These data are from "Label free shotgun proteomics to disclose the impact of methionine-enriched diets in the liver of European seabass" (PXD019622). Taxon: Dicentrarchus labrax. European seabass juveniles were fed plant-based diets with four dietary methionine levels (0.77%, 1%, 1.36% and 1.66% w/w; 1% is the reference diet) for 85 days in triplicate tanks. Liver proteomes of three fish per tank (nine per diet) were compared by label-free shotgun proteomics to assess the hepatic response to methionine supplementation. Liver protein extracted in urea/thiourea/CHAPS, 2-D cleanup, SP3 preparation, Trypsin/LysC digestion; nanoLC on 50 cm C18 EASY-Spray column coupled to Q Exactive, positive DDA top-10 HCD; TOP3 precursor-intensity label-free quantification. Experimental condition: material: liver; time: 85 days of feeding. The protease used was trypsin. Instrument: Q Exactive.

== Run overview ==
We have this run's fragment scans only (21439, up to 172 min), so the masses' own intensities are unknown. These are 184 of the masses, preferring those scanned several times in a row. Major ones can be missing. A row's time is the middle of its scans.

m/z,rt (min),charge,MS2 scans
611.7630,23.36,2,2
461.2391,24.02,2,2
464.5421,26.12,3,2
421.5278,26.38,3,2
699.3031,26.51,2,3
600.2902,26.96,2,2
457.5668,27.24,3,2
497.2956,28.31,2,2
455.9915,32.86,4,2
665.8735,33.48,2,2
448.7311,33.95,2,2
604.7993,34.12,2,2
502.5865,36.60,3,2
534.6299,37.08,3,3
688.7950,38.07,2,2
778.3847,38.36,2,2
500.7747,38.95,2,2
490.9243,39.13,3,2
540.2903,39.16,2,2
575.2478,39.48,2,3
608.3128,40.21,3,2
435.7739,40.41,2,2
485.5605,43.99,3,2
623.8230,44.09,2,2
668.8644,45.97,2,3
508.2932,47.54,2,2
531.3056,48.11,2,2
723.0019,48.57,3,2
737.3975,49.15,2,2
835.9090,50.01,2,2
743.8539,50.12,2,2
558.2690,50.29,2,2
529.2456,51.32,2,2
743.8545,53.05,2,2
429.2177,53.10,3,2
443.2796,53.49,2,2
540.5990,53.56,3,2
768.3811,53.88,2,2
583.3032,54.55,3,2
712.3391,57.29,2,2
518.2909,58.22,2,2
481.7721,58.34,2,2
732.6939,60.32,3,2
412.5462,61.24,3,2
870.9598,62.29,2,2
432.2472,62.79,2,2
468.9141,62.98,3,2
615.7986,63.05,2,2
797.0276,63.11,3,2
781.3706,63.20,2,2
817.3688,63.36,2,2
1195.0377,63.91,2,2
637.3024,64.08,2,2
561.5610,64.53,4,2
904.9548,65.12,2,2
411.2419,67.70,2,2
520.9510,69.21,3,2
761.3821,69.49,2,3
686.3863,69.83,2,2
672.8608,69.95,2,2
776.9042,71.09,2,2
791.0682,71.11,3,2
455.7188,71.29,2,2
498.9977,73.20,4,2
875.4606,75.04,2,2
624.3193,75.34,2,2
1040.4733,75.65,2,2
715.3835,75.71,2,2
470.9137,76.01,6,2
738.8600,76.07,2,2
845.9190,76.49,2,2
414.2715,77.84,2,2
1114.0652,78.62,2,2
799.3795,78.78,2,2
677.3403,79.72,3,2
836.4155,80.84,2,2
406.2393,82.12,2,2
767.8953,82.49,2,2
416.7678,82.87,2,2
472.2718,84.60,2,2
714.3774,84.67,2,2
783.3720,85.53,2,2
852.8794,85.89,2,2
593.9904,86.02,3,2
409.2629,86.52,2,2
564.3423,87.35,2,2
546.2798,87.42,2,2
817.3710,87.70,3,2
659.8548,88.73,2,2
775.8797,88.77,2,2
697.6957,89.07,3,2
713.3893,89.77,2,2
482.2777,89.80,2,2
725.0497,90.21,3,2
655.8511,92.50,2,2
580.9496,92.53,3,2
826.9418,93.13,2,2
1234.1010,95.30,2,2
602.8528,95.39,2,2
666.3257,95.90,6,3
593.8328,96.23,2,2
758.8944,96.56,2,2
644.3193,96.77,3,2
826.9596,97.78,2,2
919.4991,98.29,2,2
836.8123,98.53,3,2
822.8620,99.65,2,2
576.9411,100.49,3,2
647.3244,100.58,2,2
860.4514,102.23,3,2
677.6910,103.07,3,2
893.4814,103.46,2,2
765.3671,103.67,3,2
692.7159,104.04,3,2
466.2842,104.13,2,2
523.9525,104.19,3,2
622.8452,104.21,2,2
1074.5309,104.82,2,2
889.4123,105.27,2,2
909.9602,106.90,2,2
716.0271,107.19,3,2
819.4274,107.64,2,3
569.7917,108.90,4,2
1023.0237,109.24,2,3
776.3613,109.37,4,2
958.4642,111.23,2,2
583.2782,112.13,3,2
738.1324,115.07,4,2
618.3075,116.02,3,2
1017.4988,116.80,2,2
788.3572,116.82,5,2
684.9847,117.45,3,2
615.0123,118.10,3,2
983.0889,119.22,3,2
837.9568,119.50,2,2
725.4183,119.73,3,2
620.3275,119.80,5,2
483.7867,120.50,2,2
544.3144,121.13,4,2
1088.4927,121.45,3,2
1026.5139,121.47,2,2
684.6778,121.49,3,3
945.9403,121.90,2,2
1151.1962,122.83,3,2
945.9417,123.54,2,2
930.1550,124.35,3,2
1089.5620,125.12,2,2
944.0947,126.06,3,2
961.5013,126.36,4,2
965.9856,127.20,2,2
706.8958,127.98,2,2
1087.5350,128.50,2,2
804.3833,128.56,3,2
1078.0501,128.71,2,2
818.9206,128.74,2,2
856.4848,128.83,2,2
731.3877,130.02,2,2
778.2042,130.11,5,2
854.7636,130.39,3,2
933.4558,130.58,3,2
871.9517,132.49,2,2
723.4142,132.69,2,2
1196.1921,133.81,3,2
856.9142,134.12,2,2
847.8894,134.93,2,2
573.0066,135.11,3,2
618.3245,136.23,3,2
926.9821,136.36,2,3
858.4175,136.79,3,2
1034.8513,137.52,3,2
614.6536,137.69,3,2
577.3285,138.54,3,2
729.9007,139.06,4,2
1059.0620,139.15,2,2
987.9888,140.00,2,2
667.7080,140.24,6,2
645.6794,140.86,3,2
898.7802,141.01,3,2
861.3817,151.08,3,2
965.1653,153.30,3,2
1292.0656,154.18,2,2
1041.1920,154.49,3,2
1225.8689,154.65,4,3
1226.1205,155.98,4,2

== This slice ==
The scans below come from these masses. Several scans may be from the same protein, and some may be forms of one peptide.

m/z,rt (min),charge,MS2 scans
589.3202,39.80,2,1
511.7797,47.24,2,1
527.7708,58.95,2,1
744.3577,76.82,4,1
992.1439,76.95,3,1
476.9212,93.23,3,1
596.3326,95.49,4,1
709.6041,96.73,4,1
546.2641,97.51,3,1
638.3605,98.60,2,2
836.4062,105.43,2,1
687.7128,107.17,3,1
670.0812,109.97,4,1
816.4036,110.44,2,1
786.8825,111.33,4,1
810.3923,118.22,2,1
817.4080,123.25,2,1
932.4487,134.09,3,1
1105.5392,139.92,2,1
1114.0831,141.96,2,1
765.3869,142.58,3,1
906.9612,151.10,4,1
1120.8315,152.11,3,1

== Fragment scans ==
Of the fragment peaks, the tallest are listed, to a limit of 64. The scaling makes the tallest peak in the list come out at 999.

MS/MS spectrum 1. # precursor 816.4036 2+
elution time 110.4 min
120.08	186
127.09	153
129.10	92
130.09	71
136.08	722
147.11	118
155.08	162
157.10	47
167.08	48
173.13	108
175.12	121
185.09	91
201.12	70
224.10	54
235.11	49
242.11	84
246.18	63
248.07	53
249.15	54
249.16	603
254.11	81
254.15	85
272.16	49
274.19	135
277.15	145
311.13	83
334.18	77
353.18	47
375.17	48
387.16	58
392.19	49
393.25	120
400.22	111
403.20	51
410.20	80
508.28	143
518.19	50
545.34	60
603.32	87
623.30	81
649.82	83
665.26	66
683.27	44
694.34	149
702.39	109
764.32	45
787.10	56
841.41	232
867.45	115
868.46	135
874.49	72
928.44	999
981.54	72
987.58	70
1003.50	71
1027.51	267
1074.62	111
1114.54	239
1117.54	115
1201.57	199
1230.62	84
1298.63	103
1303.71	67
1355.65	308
Peak labels:
- 120.08: imm F
- 127.09: int(GP-CO)
- 129.10: y1-H2O+
- 130.09: y1-NH3+
- 136.08: imm Y
- 147.11: y1+
- 155.08: int(GP)
- 157.10: int(PS-CO)
- 167.08: int(PS-H2O)
- 185.09: int(PS)
- 224.10: int(GPS-H2O)
- 235.11: int(SF)
- 242.11: int(GPS)
- 246.18: y2+
- 249.16: a2+
- 277.15: b2+
- 334.18: b3+
- 393.25: y3+
- 508.28: y4+
- 623.30: y5+
- 649.82: y12++
- 694.34: y6+
- 841.41: y7+
- 928.44: y8+
- 1027.51: y9+
- 1114.54: y10+
- 1201.57: y11+
- 1298.63: y12+
- 1355.65: y13+
Rank 1: LYGPSSVSFADDFVK
Est. probability: 99%
Likely interfering peptide: SLQTQSLDTLSVLAR, charge 2, m/z 816.45; its peaks: y1+ 175.12, b2+ 201.12, y5+ 545.34, y8+ 874.49, y9+ 987.58, y10+ 1074.62, y12+ 1303.71

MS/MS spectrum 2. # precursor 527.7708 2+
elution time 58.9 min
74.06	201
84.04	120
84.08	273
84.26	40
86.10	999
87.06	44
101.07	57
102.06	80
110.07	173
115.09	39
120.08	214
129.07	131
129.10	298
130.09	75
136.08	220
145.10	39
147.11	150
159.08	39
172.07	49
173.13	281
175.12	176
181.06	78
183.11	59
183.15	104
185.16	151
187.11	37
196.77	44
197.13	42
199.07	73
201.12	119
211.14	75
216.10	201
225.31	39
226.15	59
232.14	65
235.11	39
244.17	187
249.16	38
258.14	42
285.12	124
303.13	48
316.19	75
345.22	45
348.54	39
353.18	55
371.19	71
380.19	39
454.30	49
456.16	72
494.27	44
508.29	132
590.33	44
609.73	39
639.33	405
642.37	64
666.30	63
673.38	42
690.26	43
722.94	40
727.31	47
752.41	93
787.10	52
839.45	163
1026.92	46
Peak labels:
- 74.06: a1+
- 86.10: imm L/I
- 87.06: imm N
- 136.08: imm Y
- 173.13: int(SI-CO)
- 175.12: y1+
- 183.11: int(SI-H2O)
- 199.07: b2-NH3+
- 201.12: int(SI)
- 216.10: b2+
- 232.14: y2+
- 285.12: b3-H2O+
- 303.13: b3+
- 345.22: y3+
- 508.29: y4+
- 639.33: y5+
- 752.41: y6+
- 839.45: y7+
Rank 1: TNSIMYIGR
Est. probability: 99%

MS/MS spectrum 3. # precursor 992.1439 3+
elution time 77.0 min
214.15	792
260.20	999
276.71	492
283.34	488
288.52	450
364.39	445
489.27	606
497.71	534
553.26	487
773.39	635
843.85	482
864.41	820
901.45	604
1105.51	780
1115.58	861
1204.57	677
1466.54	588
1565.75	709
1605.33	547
Peak labels:
- 214.15: a2+
- 260.20: y2+
- 489.27: y4+
- 553.26: b11-NH3++
- 773.39: y6+
- 901.45: y7+
- 1105.51: b11-NH3+
- 1115.58: y9+
- 1204.57: b12-NH3+
- 1565.75: y13+
Rank 1: QIGSTQHQGNAVGMGTYETIQHFNDIK
Est. probability: 60%
Not ruled out: another sequence or form (confidence 40%)

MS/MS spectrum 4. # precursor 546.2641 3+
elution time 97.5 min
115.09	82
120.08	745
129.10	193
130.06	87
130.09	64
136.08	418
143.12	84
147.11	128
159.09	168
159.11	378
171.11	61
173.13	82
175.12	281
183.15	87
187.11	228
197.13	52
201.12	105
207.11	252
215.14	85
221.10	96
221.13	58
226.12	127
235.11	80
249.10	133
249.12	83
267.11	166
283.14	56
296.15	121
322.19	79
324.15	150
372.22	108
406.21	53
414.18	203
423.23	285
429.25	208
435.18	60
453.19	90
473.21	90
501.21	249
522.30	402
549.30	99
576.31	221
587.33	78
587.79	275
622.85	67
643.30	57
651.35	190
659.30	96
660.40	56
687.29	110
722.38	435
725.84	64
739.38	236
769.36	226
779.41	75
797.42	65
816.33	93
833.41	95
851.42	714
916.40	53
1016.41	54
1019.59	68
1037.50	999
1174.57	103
Peak labels:
- 120.08: imm F
- 159.09: imm W
- 159.11: a2+
- 173.13: int(VT-CO)
- 175.12: y1+
- 187.11: b2+
- 201.12: int(VT)
- 207.11: int(SF-CO)
- 221.13: int(TF-CO)
- 235.11: int(SF)
- 249.10: int(EH-H2O)
- 249.12: int(TF)
- 267.11: int(EH)
- 296.15: int(HW-CO)
- 322.19: y2+
- 324.15: int(HW)
- 406.21: y3-NH3+
- 414.18: int(FEH)
- 423.23: y3+
- 435.18: int(EHW-H2O)
- 453.19: int(EHW)
- 501.21: int(SFEH)
- 522.30: y4+
- 587.79: y9++
- 643.30: y10-H2O++
- 651.35: y5+
- 722.38: y6+
- 725.84: y11++
- 769.36: y12++
- 833.41: y7-H2O+
- 851.42: y7+
- 1037.50: y8+
- 1174.57: y9+
Rank 1: VSFEHWEAEVTFR
Est. probability: 99%

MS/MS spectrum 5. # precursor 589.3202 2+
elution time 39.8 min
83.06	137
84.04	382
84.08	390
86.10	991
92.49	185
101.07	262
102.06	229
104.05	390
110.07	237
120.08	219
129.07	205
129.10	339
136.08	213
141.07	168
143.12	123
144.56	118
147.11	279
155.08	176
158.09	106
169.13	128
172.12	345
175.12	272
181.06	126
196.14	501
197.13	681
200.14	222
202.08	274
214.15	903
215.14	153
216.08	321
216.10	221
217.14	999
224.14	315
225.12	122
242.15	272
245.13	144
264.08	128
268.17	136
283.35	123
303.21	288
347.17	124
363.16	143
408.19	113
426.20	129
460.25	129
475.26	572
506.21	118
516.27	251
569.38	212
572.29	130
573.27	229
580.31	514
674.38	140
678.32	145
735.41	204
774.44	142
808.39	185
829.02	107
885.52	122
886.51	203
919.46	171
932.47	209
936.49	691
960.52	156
Peak labels:
- 84.04: imm Q-NH3
- 84.08: imm K-NH3
- 86.10: imm L/I
- 101.07: a1+
- 120.08: imm F
- 129.10: y1-H2O+
- 147.11: y1+
- 214.15: a2+
- 224.14: b2-H2O+
- 225.12: b2-NH3+
- 242.15: b2+
- 303.21: y2+
- 426.20: b4-NH3+
- 475.26: y4+
- 516.27: b9++
- 573.27: b5-NH3+
- 580.31: p-H2O++
- 735.41: y6+
- 919.46: y8-NH3+
- 936.49: y8+
Rank 1: QLSNFLGDRK
Est. probability: 98%

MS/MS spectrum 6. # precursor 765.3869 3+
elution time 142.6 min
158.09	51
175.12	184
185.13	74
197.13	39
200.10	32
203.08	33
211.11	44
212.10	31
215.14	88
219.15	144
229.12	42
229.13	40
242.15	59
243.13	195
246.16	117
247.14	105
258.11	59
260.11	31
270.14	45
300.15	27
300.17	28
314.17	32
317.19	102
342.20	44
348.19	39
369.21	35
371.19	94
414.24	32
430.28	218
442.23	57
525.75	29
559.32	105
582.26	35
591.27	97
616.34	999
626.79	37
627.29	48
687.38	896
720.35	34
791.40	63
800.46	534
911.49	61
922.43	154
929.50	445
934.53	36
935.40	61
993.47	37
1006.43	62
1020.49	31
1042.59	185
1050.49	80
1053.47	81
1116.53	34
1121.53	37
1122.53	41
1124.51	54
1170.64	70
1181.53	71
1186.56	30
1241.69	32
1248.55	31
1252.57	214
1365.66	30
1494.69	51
Peak labels:
- 158.09: y1-NH3+
- 175.12: y1+
- 185.13: int(AL)
- 200.10: int(AGA)
- 203.08: int(AM)
- 215.14: int(LE-CO)
- 219.15: a2+
- 242.15: int(GAL)
- 243.13: int(LE)
- 246.16: y2+
- 247.14: b2+
- 258.11: int(AGE)
- 260.11: int(MAG)
- 300.15: int(GEI)
- 300.17: y3-NH3+
- 314.17: int(ALE)
- 317.19: y3+
- 348.19: b3+
- 371.19: int(GALE)
- 430.28: y4+
- 559.32: y5+
- 582.26: b11-H2O++
- 591.27: b11++
- 616.34: y6+
- 626.79: b12++
- 627.29: b12++ iso1
- 687.38: y7+
- 720.35: b6+
- 791.40: b7+
- 800.46: y8+
- 911.49: y9-H2O+
- 922.43: b8+
- 929.50: y9+
- 1042.59: y10+
- 1053.47: b9+
- 1124.51: b10+
- 1170.64: y12+
- 1181.53: b11+
- 1241.69: y13+
- 1252.57: b12+
- 1365.66: b13+
- 1494.69: b14+
Rank 1: VFTDKEAMMAGALEIAGEIAAR
Est. probability: 99%

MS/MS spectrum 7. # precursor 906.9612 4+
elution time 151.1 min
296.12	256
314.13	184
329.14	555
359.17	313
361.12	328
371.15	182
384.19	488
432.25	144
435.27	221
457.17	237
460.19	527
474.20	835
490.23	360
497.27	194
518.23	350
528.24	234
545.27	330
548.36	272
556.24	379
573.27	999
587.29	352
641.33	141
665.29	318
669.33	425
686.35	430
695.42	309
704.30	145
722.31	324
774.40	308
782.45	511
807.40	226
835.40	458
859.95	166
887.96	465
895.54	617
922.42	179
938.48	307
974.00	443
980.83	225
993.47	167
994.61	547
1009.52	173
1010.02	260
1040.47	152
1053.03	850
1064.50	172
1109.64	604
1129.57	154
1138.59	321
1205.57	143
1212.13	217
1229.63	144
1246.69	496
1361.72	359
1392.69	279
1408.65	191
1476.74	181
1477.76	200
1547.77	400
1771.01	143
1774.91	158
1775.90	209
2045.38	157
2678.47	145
Peak labels:
- 296.12: int(PSE-H2O)
- 314.13: int(PSE)
- 329.14: b3+
- 359.17: int(NMI)
- 361.12: int(DNM)
- 371.15: int(PSEG)
- 435.27: y3+
- 460.19: b4+
- 474.20: int(DNMI)
- 518.23: int(PSEGF)
- 545.27: a5+
- 548.36: y4+
- 556.24: b5-NH3+
- 573.27: b5+
- 665.29: int(PSEGFF)
- 669.33: b6-NH3+
- 686.35: b6+
- 695.42: y5+
- 774.40: y13++
- 782.45: y6+
- 887.96: y16++
- 895.54: y7+
- 938.48: y17++
- 974.00: y18++
- 994.61: y8+
- 1009.52: y19++
- 1010.02: y19++ iso1
- 1053.03: y20++
- 1109.64: y9+
- 1129.57: y22-NH3++
- 1246.69: y10+
- 1361.72: y11+
- 1476.74: y12+
- 1547.77: y13+
- 1774.91: y16+
- 1775.90: y16+ iso1
Rank 1: VDNMIIPSEGFFGISAATGGLADDHDVLSFLLFR
Est. probability: 99%

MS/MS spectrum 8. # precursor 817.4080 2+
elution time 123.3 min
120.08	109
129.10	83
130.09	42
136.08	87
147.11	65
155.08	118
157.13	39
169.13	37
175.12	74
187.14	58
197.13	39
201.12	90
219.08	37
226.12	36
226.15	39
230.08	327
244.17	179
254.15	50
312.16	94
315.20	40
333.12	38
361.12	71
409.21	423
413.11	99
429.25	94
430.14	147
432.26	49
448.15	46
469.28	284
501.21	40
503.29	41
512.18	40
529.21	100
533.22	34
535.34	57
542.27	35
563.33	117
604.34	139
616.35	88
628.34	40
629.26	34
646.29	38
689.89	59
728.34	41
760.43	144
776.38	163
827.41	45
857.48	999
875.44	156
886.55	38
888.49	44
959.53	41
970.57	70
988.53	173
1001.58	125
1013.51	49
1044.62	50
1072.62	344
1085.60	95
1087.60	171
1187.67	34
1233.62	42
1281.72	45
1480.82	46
Peak labels:
- 120.08: imm F
- 129.10: y1-H2O+
- 130.09: y1-NH3+
- 147.11: y1+
- 226.12: int(PGA)
- 226.15: y2-H2O+
- 230.08: b2+
- 244.17: y2+
- 315.20: y3+
- 333.12: a3+
- 361.12: b3+
- 430.14: b4-H2O+
- 448.15: b4+
- 469.28: y5+
- 529.21: b5-H2O+
- 616.35: y6+
- 629.26: b6-NH3+
- 646.29: b6+
- 776.38: y7+
- 875.44: y8+
- 988.53: y9+
- 1087.60: y10+
Rank 1: DNMSVVLVC[+57.0215]FPGAPK
Est. probability: 99%

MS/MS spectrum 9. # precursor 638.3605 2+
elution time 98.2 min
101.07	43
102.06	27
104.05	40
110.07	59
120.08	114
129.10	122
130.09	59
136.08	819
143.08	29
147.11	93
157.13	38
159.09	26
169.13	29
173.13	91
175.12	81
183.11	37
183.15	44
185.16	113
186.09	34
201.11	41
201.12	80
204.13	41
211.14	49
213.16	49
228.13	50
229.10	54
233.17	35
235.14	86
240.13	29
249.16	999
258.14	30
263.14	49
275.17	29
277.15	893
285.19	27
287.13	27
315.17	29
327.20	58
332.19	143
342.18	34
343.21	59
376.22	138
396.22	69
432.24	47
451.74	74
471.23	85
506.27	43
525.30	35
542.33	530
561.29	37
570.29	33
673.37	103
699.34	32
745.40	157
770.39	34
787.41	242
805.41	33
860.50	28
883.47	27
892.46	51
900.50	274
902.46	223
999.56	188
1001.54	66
Peak labels:
- 101.07: imm Q
- 104.05: imm M
- 129.10: y1-H2O+
- 130.09: y1-NH3+
- 136.08: imm Y
- 147.11: y1+
- 183.15: int(PL-CO)
- 185.16: int(VL-CO)
- 186.09: int(GQ)
- 201.11: int(MP-CO)
- 211.14: int(PL)
- 213.16: int(VL)
- 228.13: int(LN)
- 229.10: int(MP)
- 235.14: int(YV-CO)
- 249.16: a2+
- 258.14: y2-NH3+
- 263.14: int(YV)
- 275.17: y2+
- 277.15: b2+
- 315.17: y3-NH3+
- 327.20: int(VLN)
- 332.19: y3+
- 342.18: int(MPL)
- 376.22: b3+
- 396.22: int(PLGQ)
- 525.30: y5-NH3+
- 542.33: y5+
- 673.37: y6+
- 770.39: y7-NH3+
- 787.41: y7+
- 883.47: y8-NH3+
- 900.50: y8+
- 999.56: y9+
Rank 1: IYVLNMPLGQK
Est. probability: 99%

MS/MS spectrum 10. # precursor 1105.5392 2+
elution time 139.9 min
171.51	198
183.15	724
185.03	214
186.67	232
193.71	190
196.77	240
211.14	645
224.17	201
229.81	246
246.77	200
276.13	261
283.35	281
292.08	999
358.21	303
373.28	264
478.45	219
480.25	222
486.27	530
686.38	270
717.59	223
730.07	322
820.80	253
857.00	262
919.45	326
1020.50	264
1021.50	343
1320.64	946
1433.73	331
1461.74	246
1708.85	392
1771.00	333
Peak labels:
- 292.08: b2+
- 358.21: int(PIF)
- 373.28: y3+
- 486.27: int(PIFQ)
- 686.38: int(PIFQIS)
- 919.45: y8+
- 1020.50: y9+
- 1320.64: y12+
- 1433.73: y13+
- 1708.85: y15+
Rank 1: MC[+57.0215]PIFQISNVTGENMDLLK
Est. probability: 90%

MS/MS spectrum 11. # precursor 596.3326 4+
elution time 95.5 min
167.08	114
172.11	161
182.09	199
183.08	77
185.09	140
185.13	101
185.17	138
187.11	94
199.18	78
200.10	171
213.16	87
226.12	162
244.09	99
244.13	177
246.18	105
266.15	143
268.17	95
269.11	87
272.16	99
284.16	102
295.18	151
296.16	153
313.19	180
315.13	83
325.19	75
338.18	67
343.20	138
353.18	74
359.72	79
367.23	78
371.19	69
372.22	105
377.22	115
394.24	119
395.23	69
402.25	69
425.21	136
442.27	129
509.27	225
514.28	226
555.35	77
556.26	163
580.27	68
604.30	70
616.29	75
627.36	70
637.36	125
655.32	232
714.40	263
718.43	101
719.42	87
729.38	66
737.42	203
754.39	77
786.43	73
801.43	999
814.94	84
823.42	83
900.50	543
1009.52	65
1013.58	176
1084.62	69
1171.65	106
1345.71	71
Peak labels:
- 167.08: int(PS-H2O)
- 172.11: a2+
- 182.09: b2-H2O+
- 183.08: b2-NH3+
- 185.09: int(PS)
- 185.13: int(AI)
- 185.17: int(IV-CO)
- 187.11: int(SV)
- 200.10: b2+
- 213.16: int(IV)
- 244.13: int(DK)
- 246.18: y2+
- 266.15: int(VPS-H2O)
- 269.11: int(HM)
- 272.16: int(SAL)
- 284.16: int(VPS)
- 295.18: b3-H2O+
- 296.16: b3-NH3+
- 313.19: b3+
- 338.18: int(SLH)
- 343.20: int(VDK)
- 371.19: int(PSVS)
- 377.22: y3+
- 394.24: b4-H2O+
- 395.23: b4-NH3+
- 425.21: int(SSLH)
- 442.27: int(VDKV)
- 509.27: b5-H2O+
- 514.28: y4+
- 627.36: y5+
- 637.36: b6-H2O+
- 714.40: y6+
- 737.42: b7-NH3+
- 801.43: y7+
- 814.94: y16++
- 900.50: y8+
- 1013.58: y9+
- 1084.62: y10+
- 1171.65: y11+
- 1345.71: y13+
Rank 1: QAIVDKVPSVSSSALVSSLHMVK
Est. probability: 99%

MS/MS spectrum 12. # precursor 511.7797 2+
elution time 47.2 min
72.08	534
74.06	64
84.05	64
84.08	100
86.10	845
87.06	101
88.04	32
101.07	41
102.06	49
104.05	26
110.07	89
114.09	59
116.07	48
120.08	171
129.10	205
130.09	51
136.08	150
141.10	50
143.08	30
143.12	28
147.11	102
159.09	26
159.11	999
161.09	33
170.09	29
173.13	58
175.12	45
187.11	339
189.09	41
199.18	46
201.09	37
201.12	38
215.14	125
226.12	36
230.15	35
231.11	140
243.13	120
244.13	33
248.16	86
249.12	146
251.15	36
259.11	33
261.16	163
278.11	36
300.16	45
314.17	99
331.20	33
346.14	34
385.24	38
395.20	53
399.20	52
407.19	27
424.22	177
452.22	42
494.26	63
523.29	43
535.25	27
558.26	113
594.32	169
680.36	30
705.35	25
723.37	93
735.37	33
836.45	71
Peak labels:
- 72.08: imm V
- 84.05: imm E-H2O
- 84.08: imm K-NH3
- 86.10: imm L/I
- 87.06: imm N
- 102.06: imm E
- 129.10: y1-H2O+
- 130.09: y1-NH3+
- 136.08: imm Y
- 147.11: y1+
- 159.11: a2+
- 187.11: b2+
- 201.09: int(EA)
- 215.14: int(IE-CO)
- 243.13: int(IE)
- 244.13: y2-NH3+
- 261.16: y2+
- 278.11: int(YN)
- 300.16: int(EAV)
- 314.17: int(IEA)
- 407.19: y3-NH3+
- 424.22: y3+
- 523.29: y4+
- 594.32: y5+
- 705.35: y6-H2O+
- 723.37: y6+
- 836.45: y7+
Rank 1: SVIEAVYNK
Est. probability: 99%

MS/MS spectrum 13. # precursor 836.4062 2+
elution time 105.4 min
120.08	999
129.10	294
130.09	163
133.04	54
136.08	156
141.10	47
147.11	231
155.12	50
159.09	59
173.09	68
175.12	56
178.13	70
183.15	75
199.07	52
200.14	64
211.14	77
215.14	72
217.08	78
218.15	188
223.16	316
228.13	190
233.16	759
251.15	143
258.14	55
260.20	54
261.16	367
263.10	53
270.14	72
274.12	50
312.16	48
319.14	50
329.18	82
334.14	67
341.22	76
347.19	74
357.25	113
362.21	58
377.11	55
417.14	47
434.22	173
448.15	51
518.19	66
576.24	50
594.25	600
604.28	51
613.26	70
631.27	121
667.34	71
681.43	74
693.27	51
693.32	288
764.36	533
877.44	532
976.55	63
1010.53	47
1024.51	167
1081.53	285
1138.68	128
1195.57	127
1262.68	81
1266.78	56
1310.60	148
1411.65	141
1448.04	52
Peak labels:
- 120.08: imm F
- 129.10: y1-H2O+
- 130.09: y1-NH3+
- 133.04: imm C(cam)
- 147.11: y1+
- 199.07: int(TD-H2O)
- 200.14: y2-H2O+
- 215.14: int(LT)
- 217.08: int(TD)
- 218.15: y2+
- 233.16: a2+
- 261.16: b2+
- 319.14: int(NGF)
- 329.18: y3-H2O+
- 347.19: y3+
- 362.21: b3+
- 377.11: int(C[+57.0215]SE)
- 434.22: y4+
- 448.15: int(C[+57.0215]SEA)
- 576.24: y5-H2O+
- 594.25: y5+
- 631.27: b6-NH3+
- 693.32: y6+
- 764.36: y7+
- 877.44: y8+
- 1024.51: y9+
- 1081.53: y10+
- 1195.57: y11+
- 1310.60: y12+
- 1411.65: y13+
Rank 1: FLTDNGFLAVC[+57.0215]SEAK
Est. probability: 99%

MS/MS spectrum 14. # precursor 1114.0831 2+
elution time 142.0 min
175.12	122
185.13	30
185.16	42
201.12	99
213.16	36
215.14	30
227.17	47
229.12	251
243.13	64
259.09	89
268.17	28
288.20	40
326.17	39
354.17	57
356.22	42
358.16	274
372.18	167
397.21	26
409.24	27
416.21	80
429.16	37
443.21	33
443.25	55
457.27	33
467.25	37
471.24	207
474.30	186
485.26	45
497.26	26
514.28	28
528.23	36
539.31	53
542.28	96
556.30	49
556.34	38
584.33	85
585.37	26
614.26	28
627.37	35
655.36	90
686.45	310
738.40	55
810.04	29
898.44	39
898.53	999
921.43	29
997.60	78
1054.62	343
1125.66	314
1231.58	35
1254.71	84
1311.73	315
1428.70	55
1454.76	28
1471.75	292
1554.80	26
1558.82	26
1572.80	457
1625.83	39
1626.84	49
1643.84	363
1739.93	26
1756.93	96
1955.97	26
Peak labels:
- 175.12: y1+
- 185.13: int(LA)
- 185.16: int(LV-CO)
- 201.12: a2+
- 213.16: int(LV)
- 215.14: int(EL-CO)
- 227.17: int(LL)
- 229.12: b2+
- 243.13: int(EL)
- 259.09: int(EE)
- 288.20: y2+
- 326.17: int(PDL)
- 354.17: int(EEL-H2O)
- 356.22: int(ELL)
- 358.16: b3+
- 372.18: int(EEL)
- 443.25: a4+
- 471.24: b4+
- 474.30: y4+
- 485.26: int(EELL)
- 556.34: a5+
- 584.33: b5+
- 627.37: a6+
- 655.36: b6+
- 686.45: y6+
- 738.40: b7-H2O+
- 898.53: y8+
- 997.60: y9+
- 1054.62: y10+
- 1125.66: y11+
- 1254.71: y12+
- 1311.73: y13+
- 1471.75: y14+
- 1554.80: y15-H2O+
- 1572.80: y15+
- 1625.83: y16-H2O+
- 1626.84: y16-H2O+ iso1
- 1643.84: y16+
- 1756.93: y17+
Rank 1: VEELLATC[+57.0215]GEAGVPDLVSVLR
Est. probability: 99%

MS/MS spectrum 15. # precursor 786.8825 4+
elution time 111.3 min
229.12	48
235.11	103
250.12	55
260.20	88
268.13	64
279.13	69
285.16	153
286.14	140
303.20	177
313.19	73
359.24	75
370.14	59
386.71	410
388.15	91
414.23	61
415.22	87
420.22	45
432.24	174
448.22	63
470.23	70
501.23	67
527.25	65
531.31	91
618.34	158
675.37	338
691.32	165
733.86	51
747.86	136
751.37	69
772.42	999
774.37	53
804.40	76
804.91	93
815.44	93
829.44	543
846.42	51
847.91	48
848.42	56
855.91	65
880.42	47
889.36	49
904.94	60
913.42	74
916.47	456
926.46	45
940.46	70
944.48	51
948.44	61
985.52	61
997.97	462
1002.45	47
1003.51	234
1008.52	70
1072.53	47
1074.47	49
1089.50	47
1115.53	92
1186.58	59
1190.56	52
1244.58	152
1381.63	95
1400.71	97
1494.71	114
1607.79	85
Peak labels:
- 229.12: int(VE)
- 235.11: int(FS)
- 268.13: b3-NH3+
- 285.16: b3+
- 286.14: int(VEG)
- 303.20: y3+
- 386.71: y8++
- 414.23: y4-H2O+
- 415.22: y9++
- 420.22: a4+
- 432.24: y4+
- 448.22: b4+
- 470.23: int(PGSVE)
- 527.25: int(PGSVEG)
- 531.31: y5+
- 618.34: y6+
- 675.37: y7+
- 691.32: b12++
- 747.86: b13++
- 772.42: y8+
- 804.40: b14++
- 804.91: b14++ iso1
- 829.44: y9+
- 846.42: y26+++
- 847.91: b15++
- 848.42: b15++ iso1
- 889.36: b8+
- 904.94: b17++
- 916.47: y10+
- 940.46: b18++
- 997.97: b19++
- 1002.45: b9+
- 1003.51: y11+
- 1115.53: b10+
- 1244.58: b11+
- 1381.63: b12+
- 1494.71: b13+
- 1607.79: b14+
Rank 1: VANYC[+57.0215]SGHLLEHILSGGADFSSGPGSVEGVK
Est. probability: 99%

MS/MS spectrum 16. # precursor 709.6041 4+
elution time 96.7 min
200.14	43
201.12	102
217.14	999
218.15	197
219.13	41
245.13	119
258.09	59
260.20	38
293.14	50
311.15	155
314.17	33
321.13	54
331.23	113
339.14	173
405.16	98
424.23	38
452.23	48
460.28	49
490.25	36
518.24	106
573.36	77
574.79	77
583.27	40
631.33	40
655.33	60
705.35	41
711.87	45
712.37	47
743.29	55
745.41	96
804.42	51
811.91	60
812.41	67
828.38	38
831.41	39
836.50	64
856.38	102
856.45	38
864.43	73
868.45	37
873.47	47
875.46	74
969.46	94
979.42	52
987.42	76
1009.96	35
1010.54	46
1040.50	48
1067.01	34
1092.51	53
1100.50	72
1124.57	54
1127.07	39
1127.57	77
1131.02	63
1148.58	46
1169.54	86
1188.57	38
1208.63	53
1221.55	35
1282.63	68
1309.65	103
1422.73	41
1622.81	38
Peak labels:
- 200.14: y2-H2O+
- 201.12: y2-NH3+
- 217.14: a2+
- 218.15: y2+
- 245.13: b2+
- 258.09: int(PC[+57.0215])
- 314.17: int(IAE)
- 331.23: y3+
- 339.14: int(GGSH)
- 405.16: int(PC[+57.0215]F)
- 460.28: y4+
- 518.24: int(PC[+57.0215]FI)
- 573.36: y5+
- 583.27: b6+
- 631.33: int(PC[+57.0215]FII)
- 655.33: y12++
- 705.35: p-NH3++++
- 711.87: y13++
- 712.37: y13++ iso1
- 745.41: y7+
- 811.91: y15++
- 812.41: y15++ iso1
- 856.45: y8-NH3+
- 864.43: y24+++
- 868.45: y16++
- 873.47: y8+
- 987.42: b9+
- 1100.50: b10+
- 1124.57: y10+
- 1127.07: y20++
- 1127.57: y20++ iso1
- 1188.57: b22++
- 1309.65: y12+
- 1422.73: y13+
- 1622.81: y15+
Rank 1: MIGGSHPC[+57.0215]FIIAEIGQNHQGDIEIAK
Est. probability: 99%

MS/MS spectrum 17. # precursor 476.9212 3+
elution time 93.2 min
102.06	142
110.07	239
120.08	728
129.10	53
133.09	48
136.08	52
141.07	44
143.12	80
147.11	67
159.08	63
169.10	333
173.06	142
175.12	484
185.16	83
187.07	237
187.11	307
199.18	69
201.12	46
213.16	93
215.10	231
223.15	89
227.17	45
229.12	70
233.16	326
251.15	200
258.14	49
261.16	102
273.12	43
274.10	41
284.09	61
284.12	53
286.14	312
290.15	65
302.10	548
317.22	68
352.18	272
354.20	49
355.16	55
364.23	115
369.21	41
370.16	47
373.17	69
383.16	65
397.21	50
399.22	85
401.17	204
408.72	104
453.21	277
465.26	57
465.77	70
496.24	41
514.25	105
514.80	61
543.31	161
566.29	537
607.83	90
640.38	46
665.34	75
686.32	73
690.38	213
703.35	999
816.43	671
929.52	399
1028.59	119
Peak labels:
- 102.06: imm E
- 110.07: imm H
- 136.08: imm Y
- 159.08: int(GE-CO)
- 173.06: int(DG)
- 175.12: y1+
- 185.16: int(VL-CO)
- 187.07: int(GE)
- 187.11: a2+
- 199.18: int(LL-CO)
- 201.12: int(EV-CO)
- 213.16: int(VL)
- 215.10: b2+
- 223.15: int(LH-CO)
- 227.17: int(LL)
- 229.12: int(EV)
- 251.15: int(LH)
- 273.12: y2-NH3+
- 284.09: int(DGE-H2O)
- 286.14: int(GEV)
- 290.15: y2+
- 302.10: int(DGE)
- 352.18: y5++
- 364.23: int(LLH)
- 373.17: a4+
- 383.16: b4-H2O+
- 399.22: int(GEVL)
- 401.17: b4+
- 408.72: y6++
- 453.21: y3+
- 465.26: y7++
- 514.80: y8++
- 566.29: y4+
- 607.83: y10++
- 665.34: y11++
- 686.32: y5-NH3+
- 703.35: y5+
- 816.43: y6+
- 929.52: y7+
- 1028.59: y8+
Rank 1: VDGEVLLHLYDR
Est. probability: 99%

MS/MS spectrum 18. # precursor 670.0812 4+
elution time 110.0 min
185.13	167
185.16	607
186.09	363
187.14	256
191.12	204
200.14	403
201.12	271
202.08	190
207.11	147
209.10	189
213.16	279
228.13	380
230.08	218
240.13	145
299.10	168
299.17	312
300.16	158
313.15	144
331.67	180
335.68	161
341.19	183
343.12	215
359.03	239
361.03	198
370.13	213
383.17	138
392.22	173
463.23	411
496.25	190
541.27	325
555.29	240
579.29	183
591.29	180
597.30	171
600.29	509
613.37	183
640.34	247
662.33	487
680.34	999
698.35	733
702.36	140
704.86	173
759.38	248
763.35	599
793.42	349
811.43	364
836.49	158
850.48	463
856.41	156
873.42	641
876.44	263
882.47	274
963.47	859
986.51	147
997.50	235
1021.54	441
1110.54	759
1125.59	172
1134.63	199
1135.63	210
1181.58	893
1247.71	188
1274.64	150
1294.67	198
Peak labels:
- 185.13: int(LA)
- 186.09: int(AN)
- 200.14: y2-H2O+
- 201.12: b2+
- 202.08: int(NS)
- 209.10: int(HA)
- 228.13: int(NL)
- 230.08: int(DN)
- 299.17: int(ANL)
- 300.16: int(LAD)
- 383.17: int(SSHA)
- 463.23: y4+
- 496.25: b5+
- 579.29: b6-H2O+
- 591.29: y10++
- 597.30: b6+
- 600.29: y5+
- 680.34: b7-H2O+
- 698.35: b7+
- 704.86: y12++
- 763.35: y6+
- 793.42: b8-H2O+
- 811.43: b8+
- 876.44: y7+
- 882.47: b9+
- 963.47: y8+
- 997.50: b10+
- 1110.54: y9+
- 1181.58: y10+
- 1294.67: y11+
Rank 1: LSSHATTLADNSANLAFSLYHNMAK
Est. probability: 99%

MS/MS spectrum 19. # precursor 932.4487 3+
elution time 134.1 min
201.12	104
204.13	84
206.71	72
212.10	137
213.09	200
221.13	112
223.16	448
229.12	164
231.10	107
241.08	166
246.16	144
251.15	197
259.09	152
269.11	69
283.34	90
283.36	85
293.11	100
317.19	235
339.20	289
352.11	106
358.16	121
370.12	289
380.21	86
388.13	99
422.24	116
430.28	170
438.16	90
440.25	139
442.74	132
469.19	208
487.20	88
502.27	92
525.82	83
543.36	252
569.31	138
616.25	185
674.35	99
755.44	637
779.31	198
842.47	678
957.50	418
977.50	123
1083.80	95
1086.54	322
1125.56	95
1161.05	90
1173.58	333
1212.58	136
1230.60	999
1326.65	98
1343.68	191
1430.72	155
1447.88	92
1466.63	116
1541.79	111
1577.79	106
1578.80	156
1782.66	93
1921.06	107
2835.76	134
Peak labels:
- 201.12: int(SI)
- 213.09: int(PD)
- 229.12: int(EV)
- 231.10: a2+
- 241.08: b2-H2O+
- 246.16: y2+
- 259.09: b2+
- 293.11: int(EY)
- 317.19: y3+
- 339.20: int(PIQ)
- 358.16: int(EEV)
- 370.12: b3-H2O+
- 388.13: b3+
- 430.28: y4+
- 440.25: int(PIQT)
- 469.19: b4-H2O+
- 487.20: b4+
- 502.27: int(YPIQ)
- 543.36: y5+
- 616.25: b5+
- 674.35: int(PIQTFS)
- 755.44: y7+
- 779.31: b6+
- 842.47: y8+
- 957.50: y9+
- 1086.54: y10+
- 1173.58: y11+
- 1212.58: y12-H2O+
- 1230.60: y12+
- 1326.65: y13-NH3+
- 1343.68: y13+
- 1430.72: y14+
- 1577.79: y15+
- 1578.80: y15+ iso1
Rank 1: EEEVEYPIQTFSIGSEDSPDIIAAR
Est. probability: 99%

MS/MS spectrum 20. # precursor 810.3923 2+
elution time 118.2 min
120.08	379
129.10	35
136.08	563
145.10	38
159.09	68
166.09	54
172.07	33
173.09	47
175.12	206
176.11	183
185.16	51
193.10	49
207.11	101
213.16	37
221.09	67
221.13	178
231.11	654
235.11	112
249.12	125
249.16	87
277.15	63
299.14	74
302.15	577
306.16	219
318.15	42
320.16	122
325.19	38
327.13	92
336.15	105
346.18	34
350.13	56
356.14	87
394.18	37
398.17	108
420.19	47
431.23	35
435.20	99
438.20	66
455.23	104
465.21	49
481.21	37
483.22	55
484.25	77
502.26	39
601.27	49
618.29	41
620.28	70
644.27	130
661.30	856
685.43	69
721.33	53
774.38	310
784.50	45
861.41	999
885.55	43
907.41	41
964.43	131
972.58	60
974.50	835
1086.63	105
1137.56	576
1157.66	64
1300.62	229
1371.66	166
Peak labels:
- 120.08: imm F
- 136.08: imm Y
- 145.10: int(TA-CO)
- 173.09: int(TA)
- 175.12: y1+
- 207.11: int(AY-CO)
- 221.13: a2+
- 231.11: b2-H2O+
- 235.11: int(AY)
- 249.12: b2+
- 249.16: int(YL-CO)
- 277.15: int(YL)
- 299.14: int(YY-CO)
- 302.15: b3-H2O+
- 306.16: y2+
- 318.15: int(TAY-H2O)
- 320.16: b3+
- 327.13: int(YY)
- 336.15: int(TAY)
- 356.14: int(PEE)
- 398.17: int(AYY)
- 435.20: y3+
- 455.23: a4+
- 465.21: b4-H2O+
- 483.22: b4+
- 644.27: y5-NH3+
- 661.30: y5+
- 774.38: y6+
- 861.41: y7+
- 974.50: y8+
- 1137.56: y9+
- 1300.62: y10+
- 1371.66: y11+
Rank 1: FTAYYLSLPEEMR
Est. probability: 99%
Likely interfering peptide: LVSSPC[+57.0215]C[+57.0215]IVTSTYGWTANMER, charge 3, m/z 811.37; its peaks: b2+ 213.16, y5+ 620.28, y6+ 721.33, y7+ 907.41, y8+ 964.43

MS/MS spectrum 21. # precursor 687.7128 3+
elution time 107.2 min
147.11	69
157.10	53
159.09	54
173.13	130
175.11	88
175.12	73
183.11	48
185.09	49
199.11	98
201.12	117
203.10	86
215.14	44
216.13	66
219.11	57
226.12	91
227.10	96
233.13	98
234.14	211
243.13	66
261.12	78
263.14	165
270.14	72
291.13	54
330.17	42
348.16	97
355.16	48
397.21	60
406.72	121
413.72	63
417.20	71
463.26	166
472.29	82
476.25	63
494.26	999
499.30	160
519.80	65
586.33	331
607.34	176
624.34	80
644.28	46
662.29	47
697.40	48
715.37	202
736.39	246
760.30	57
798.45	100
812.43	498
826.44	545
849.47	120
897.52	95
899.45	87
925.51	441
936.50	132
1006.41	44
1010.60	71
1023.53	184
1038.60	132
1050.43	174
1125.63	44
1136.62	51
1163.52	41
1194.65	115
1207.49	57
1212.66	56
Peak labels:
- 147.11: y1+
- 173.13: int(LS-CO)
- 175.11: a2+
- 183.11: int(LS-H2O)
- 185.09: b2-H2O+
- 199.11: y3++
- 201.12: int(LS)
- 203.10: b2+
- 215.14: int(TL)
- 216.13: y2-H2O+
- 226.12: int(PQ)
- 233.13: int(PY-CO)
- 234.14: y2+
- 243.13: int(IE)
- 261.12: int(PY)
- 330.17: int(SIE)
- 348.16: int(PYS)
- 355.16: int(PQE)
- 397.21: y3+
- 413.72: b7++
- 417.20: int(SSIE)
- 463.26: b8++
- 472.29: b4+
- 476.25: y4-H2O+
- 494.26: y4+
- 519.80: b9++
- 607.34: y5+
- 697.40: b6+
- 736.39: y6+
- 798.45: a7+
- 826.44: b7+
- 849.47: y7+
- 897.52: a8+
- 925.51: b8+
- 936.50: y8+
- 1010.60: a9+
- 1023.53: y9+
- 1038.60: b9+
- 1125.63: b10+
- 1136.62: y10+
- 1194.65: b11-H2O+
- 1212.66: b11+
Rank 1: TTLRPQEVLSSIEIPYSK
Est. probability: 75%
Not ruled out: another sequence or form (confidence 25%)

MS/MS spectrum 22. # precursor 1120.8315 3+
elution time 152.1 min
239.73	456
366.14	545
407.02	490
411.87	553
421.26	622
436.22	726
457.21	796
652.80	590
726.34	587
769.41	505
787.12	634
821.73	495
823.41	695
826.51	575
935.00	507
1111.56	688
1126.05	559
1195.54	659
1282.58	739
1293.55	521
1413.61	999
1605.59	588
Peak labels:
- 421.26: y3+
- 823.41: y6+
- 1195.54: y9+
- 1282.58: y10+
- 1413.61: y11+
Rank 1: AAEGDEFVVLAC[+57.0215]DGIWDVMSNEELC[+57.0215]EFVR
Est. probability: 60%
Not ruled out: another sequence or form (confidence 40%)

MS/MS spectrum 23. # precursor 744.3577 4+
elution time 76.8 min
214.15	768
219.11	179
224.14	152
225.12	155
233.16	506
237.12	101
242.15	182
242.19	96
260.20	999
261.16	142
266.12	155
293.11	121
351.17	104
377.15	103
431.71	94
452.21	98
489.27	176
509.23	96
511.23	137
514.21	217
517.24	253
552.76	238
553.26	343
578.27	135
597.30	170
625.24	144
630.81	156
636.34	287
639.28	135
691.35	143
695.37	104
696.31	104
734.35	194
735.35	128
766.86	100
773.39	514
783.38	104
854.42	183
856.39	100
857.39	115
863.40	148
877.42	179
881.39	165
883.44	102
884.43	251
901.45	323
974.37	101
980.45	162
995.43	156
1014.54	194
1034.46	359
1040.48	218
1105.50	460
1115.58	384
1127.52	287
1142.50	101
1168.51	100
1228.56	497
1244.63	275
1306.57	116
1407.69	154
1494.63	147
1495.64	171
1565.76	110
Peak labels:
- 214.15: a2+
- 224.14: b2-H2O+
- 225.12: b2-NH3+
- 242.15: b2+
- 242.19: y2-H2O+
- 260.20: y2+
- 266.12: int(QH)
- 293.11: int(YE)
- 377.15: int(FND)
- 431.71: b8-H2O++
- 489.27: y4+
- 514.21: int(HFND)
- 517.24: b10-H2O++
- 552.76: b11-H2O++
- 553.26: b11-NH3++
- 597.30: b6-H2O+
- 630.81: b13-H2O++
- 636.34: y5+
- 734.35: b7-H2O+
- 735.35: b7-NH3+
- 773.39: y6+
- 783.38: y13++
- 863.40: b8-NH3+
- 877.42: y15++
- 883.44: y7-H2O+
- 884.43: y7-NH3+
- 901.45: y7+
- 1014.54: y8+
- 1034.46: b10-NH3+
- 1105.50: b11-NH3+
- 1115.58: y9+
- 1244.63: y10+
- 1407.69: y11+
- 1565.76: y13+
Rank 1: QIGSTQHQGNAVGMGTYETIQHFNDIK
Est. probability: 90%

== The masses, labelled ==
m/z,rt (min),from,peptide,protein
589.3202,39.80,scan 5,QLSNFLGDRK,glutathione transferase (A0A8C4HZ74)
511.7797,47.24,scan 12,SVIEAVYNK,ppm1bb
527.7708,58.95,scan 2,TNSIMYIGR,serpinh1b
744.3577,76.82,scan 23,QIGSTQHQGNAVGMGTYETIQHFNDIK,lman1
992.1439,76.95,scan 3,QIGSTQHQGNAVGMGTYETIQHFNDIK (uncertain),"lman1, if the peptide is right"
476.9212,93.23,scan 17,VDGEVLLHLYDR,asns
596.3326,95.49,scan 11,QAIVDKVPSVSSSALVSSLHMVK,copg2
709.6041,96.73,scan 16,MIGGSHPC[+57.0215]FIIAEIGQNHQGDIEIAK,N-acetylneuraminate-9-phosphate synthase (A0A8C4GHR8)
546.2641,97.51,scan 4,VSFEHWEAEVTFR,lman1
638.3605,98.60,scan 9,IYVLNMPLGQK,serpinh1b
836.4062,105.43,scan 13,FLTDNGFLAVC[+57.0215]SEAK,asns
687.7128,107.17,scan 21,TTLRPQEVLSSIEIPYSK (uncertain),-
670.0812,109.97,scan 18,LSSHATTLADNSANLAFSLYHNMAK,serpinh1b
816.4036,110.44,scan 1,LYGPSSVSFADDFVK,serpinh1b
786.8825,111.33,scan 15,VANYC[+57.0215]SGHLLEHILSGGADFSSGPGSVEGVK,ppm1bb
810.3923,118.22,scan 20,FTAYYLSLPEEMR,asns
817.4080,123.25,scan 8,DNMSVVLVC[+57.0215]FPGAPK,ppm1bb
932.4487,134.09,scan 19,EEEVEYPIQTFSIGSEDSPDIIAAR,asns
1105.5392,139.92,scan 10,MC[+57.0215]PIFQISNVTGENMDLLK,gtpbp1l
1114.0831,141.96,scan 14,VEELLATC[+57.0215]GEAGVPDLVSVLR,ppm1bb
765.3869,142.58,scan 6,VFTDKEAMMAGALEIAGEIAAR,ech1
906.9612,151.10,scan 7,VDNMIIPSEGFFGISAATGGLADDHDVLSFLLFR,lman1
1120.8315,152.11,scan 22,AAEGDEFVVLAC[+57.0215]DGIWDVMSNEELC[+57.0215]EFVR (uncertain),"ppm1bb, if the peptide is right"

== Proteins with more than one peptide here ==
- Scans 1, 2, 9 and 18: 4 peptides of Serpin H1 (serpinh1b, A0A8C4E9L8). These scans cover residues 23-47, 121-135, 240-250 and 384-392 of its 405 residues.
- Scans 4, 7 and 23: 3 peptides of Lectin, mannose-binding, 1 (lman1, A0A8C4H2J1). These scans cover residues 101-113, 235-268 and 413-439 of its 527 residues. Scan 3 may belong here too.
- Scans 8, 12, 14 and 15: 4 peptides of Protein phosphatase 1B (ppm1bb, A0A8C4IED2). These scans cover residues 67-97, 281-295, 315-335 and 356-364 of its 484 residues. Scan 22 may belong here too.
- Scans 13, 17, 19 and 20: 4 peptides of Asparagine synthetase [glutamine-hydrolyzing] (asns, A0A8C4IA93). These scans cover residues 96-107, 148-162, 276-300 and 425-437 of its 561 residues.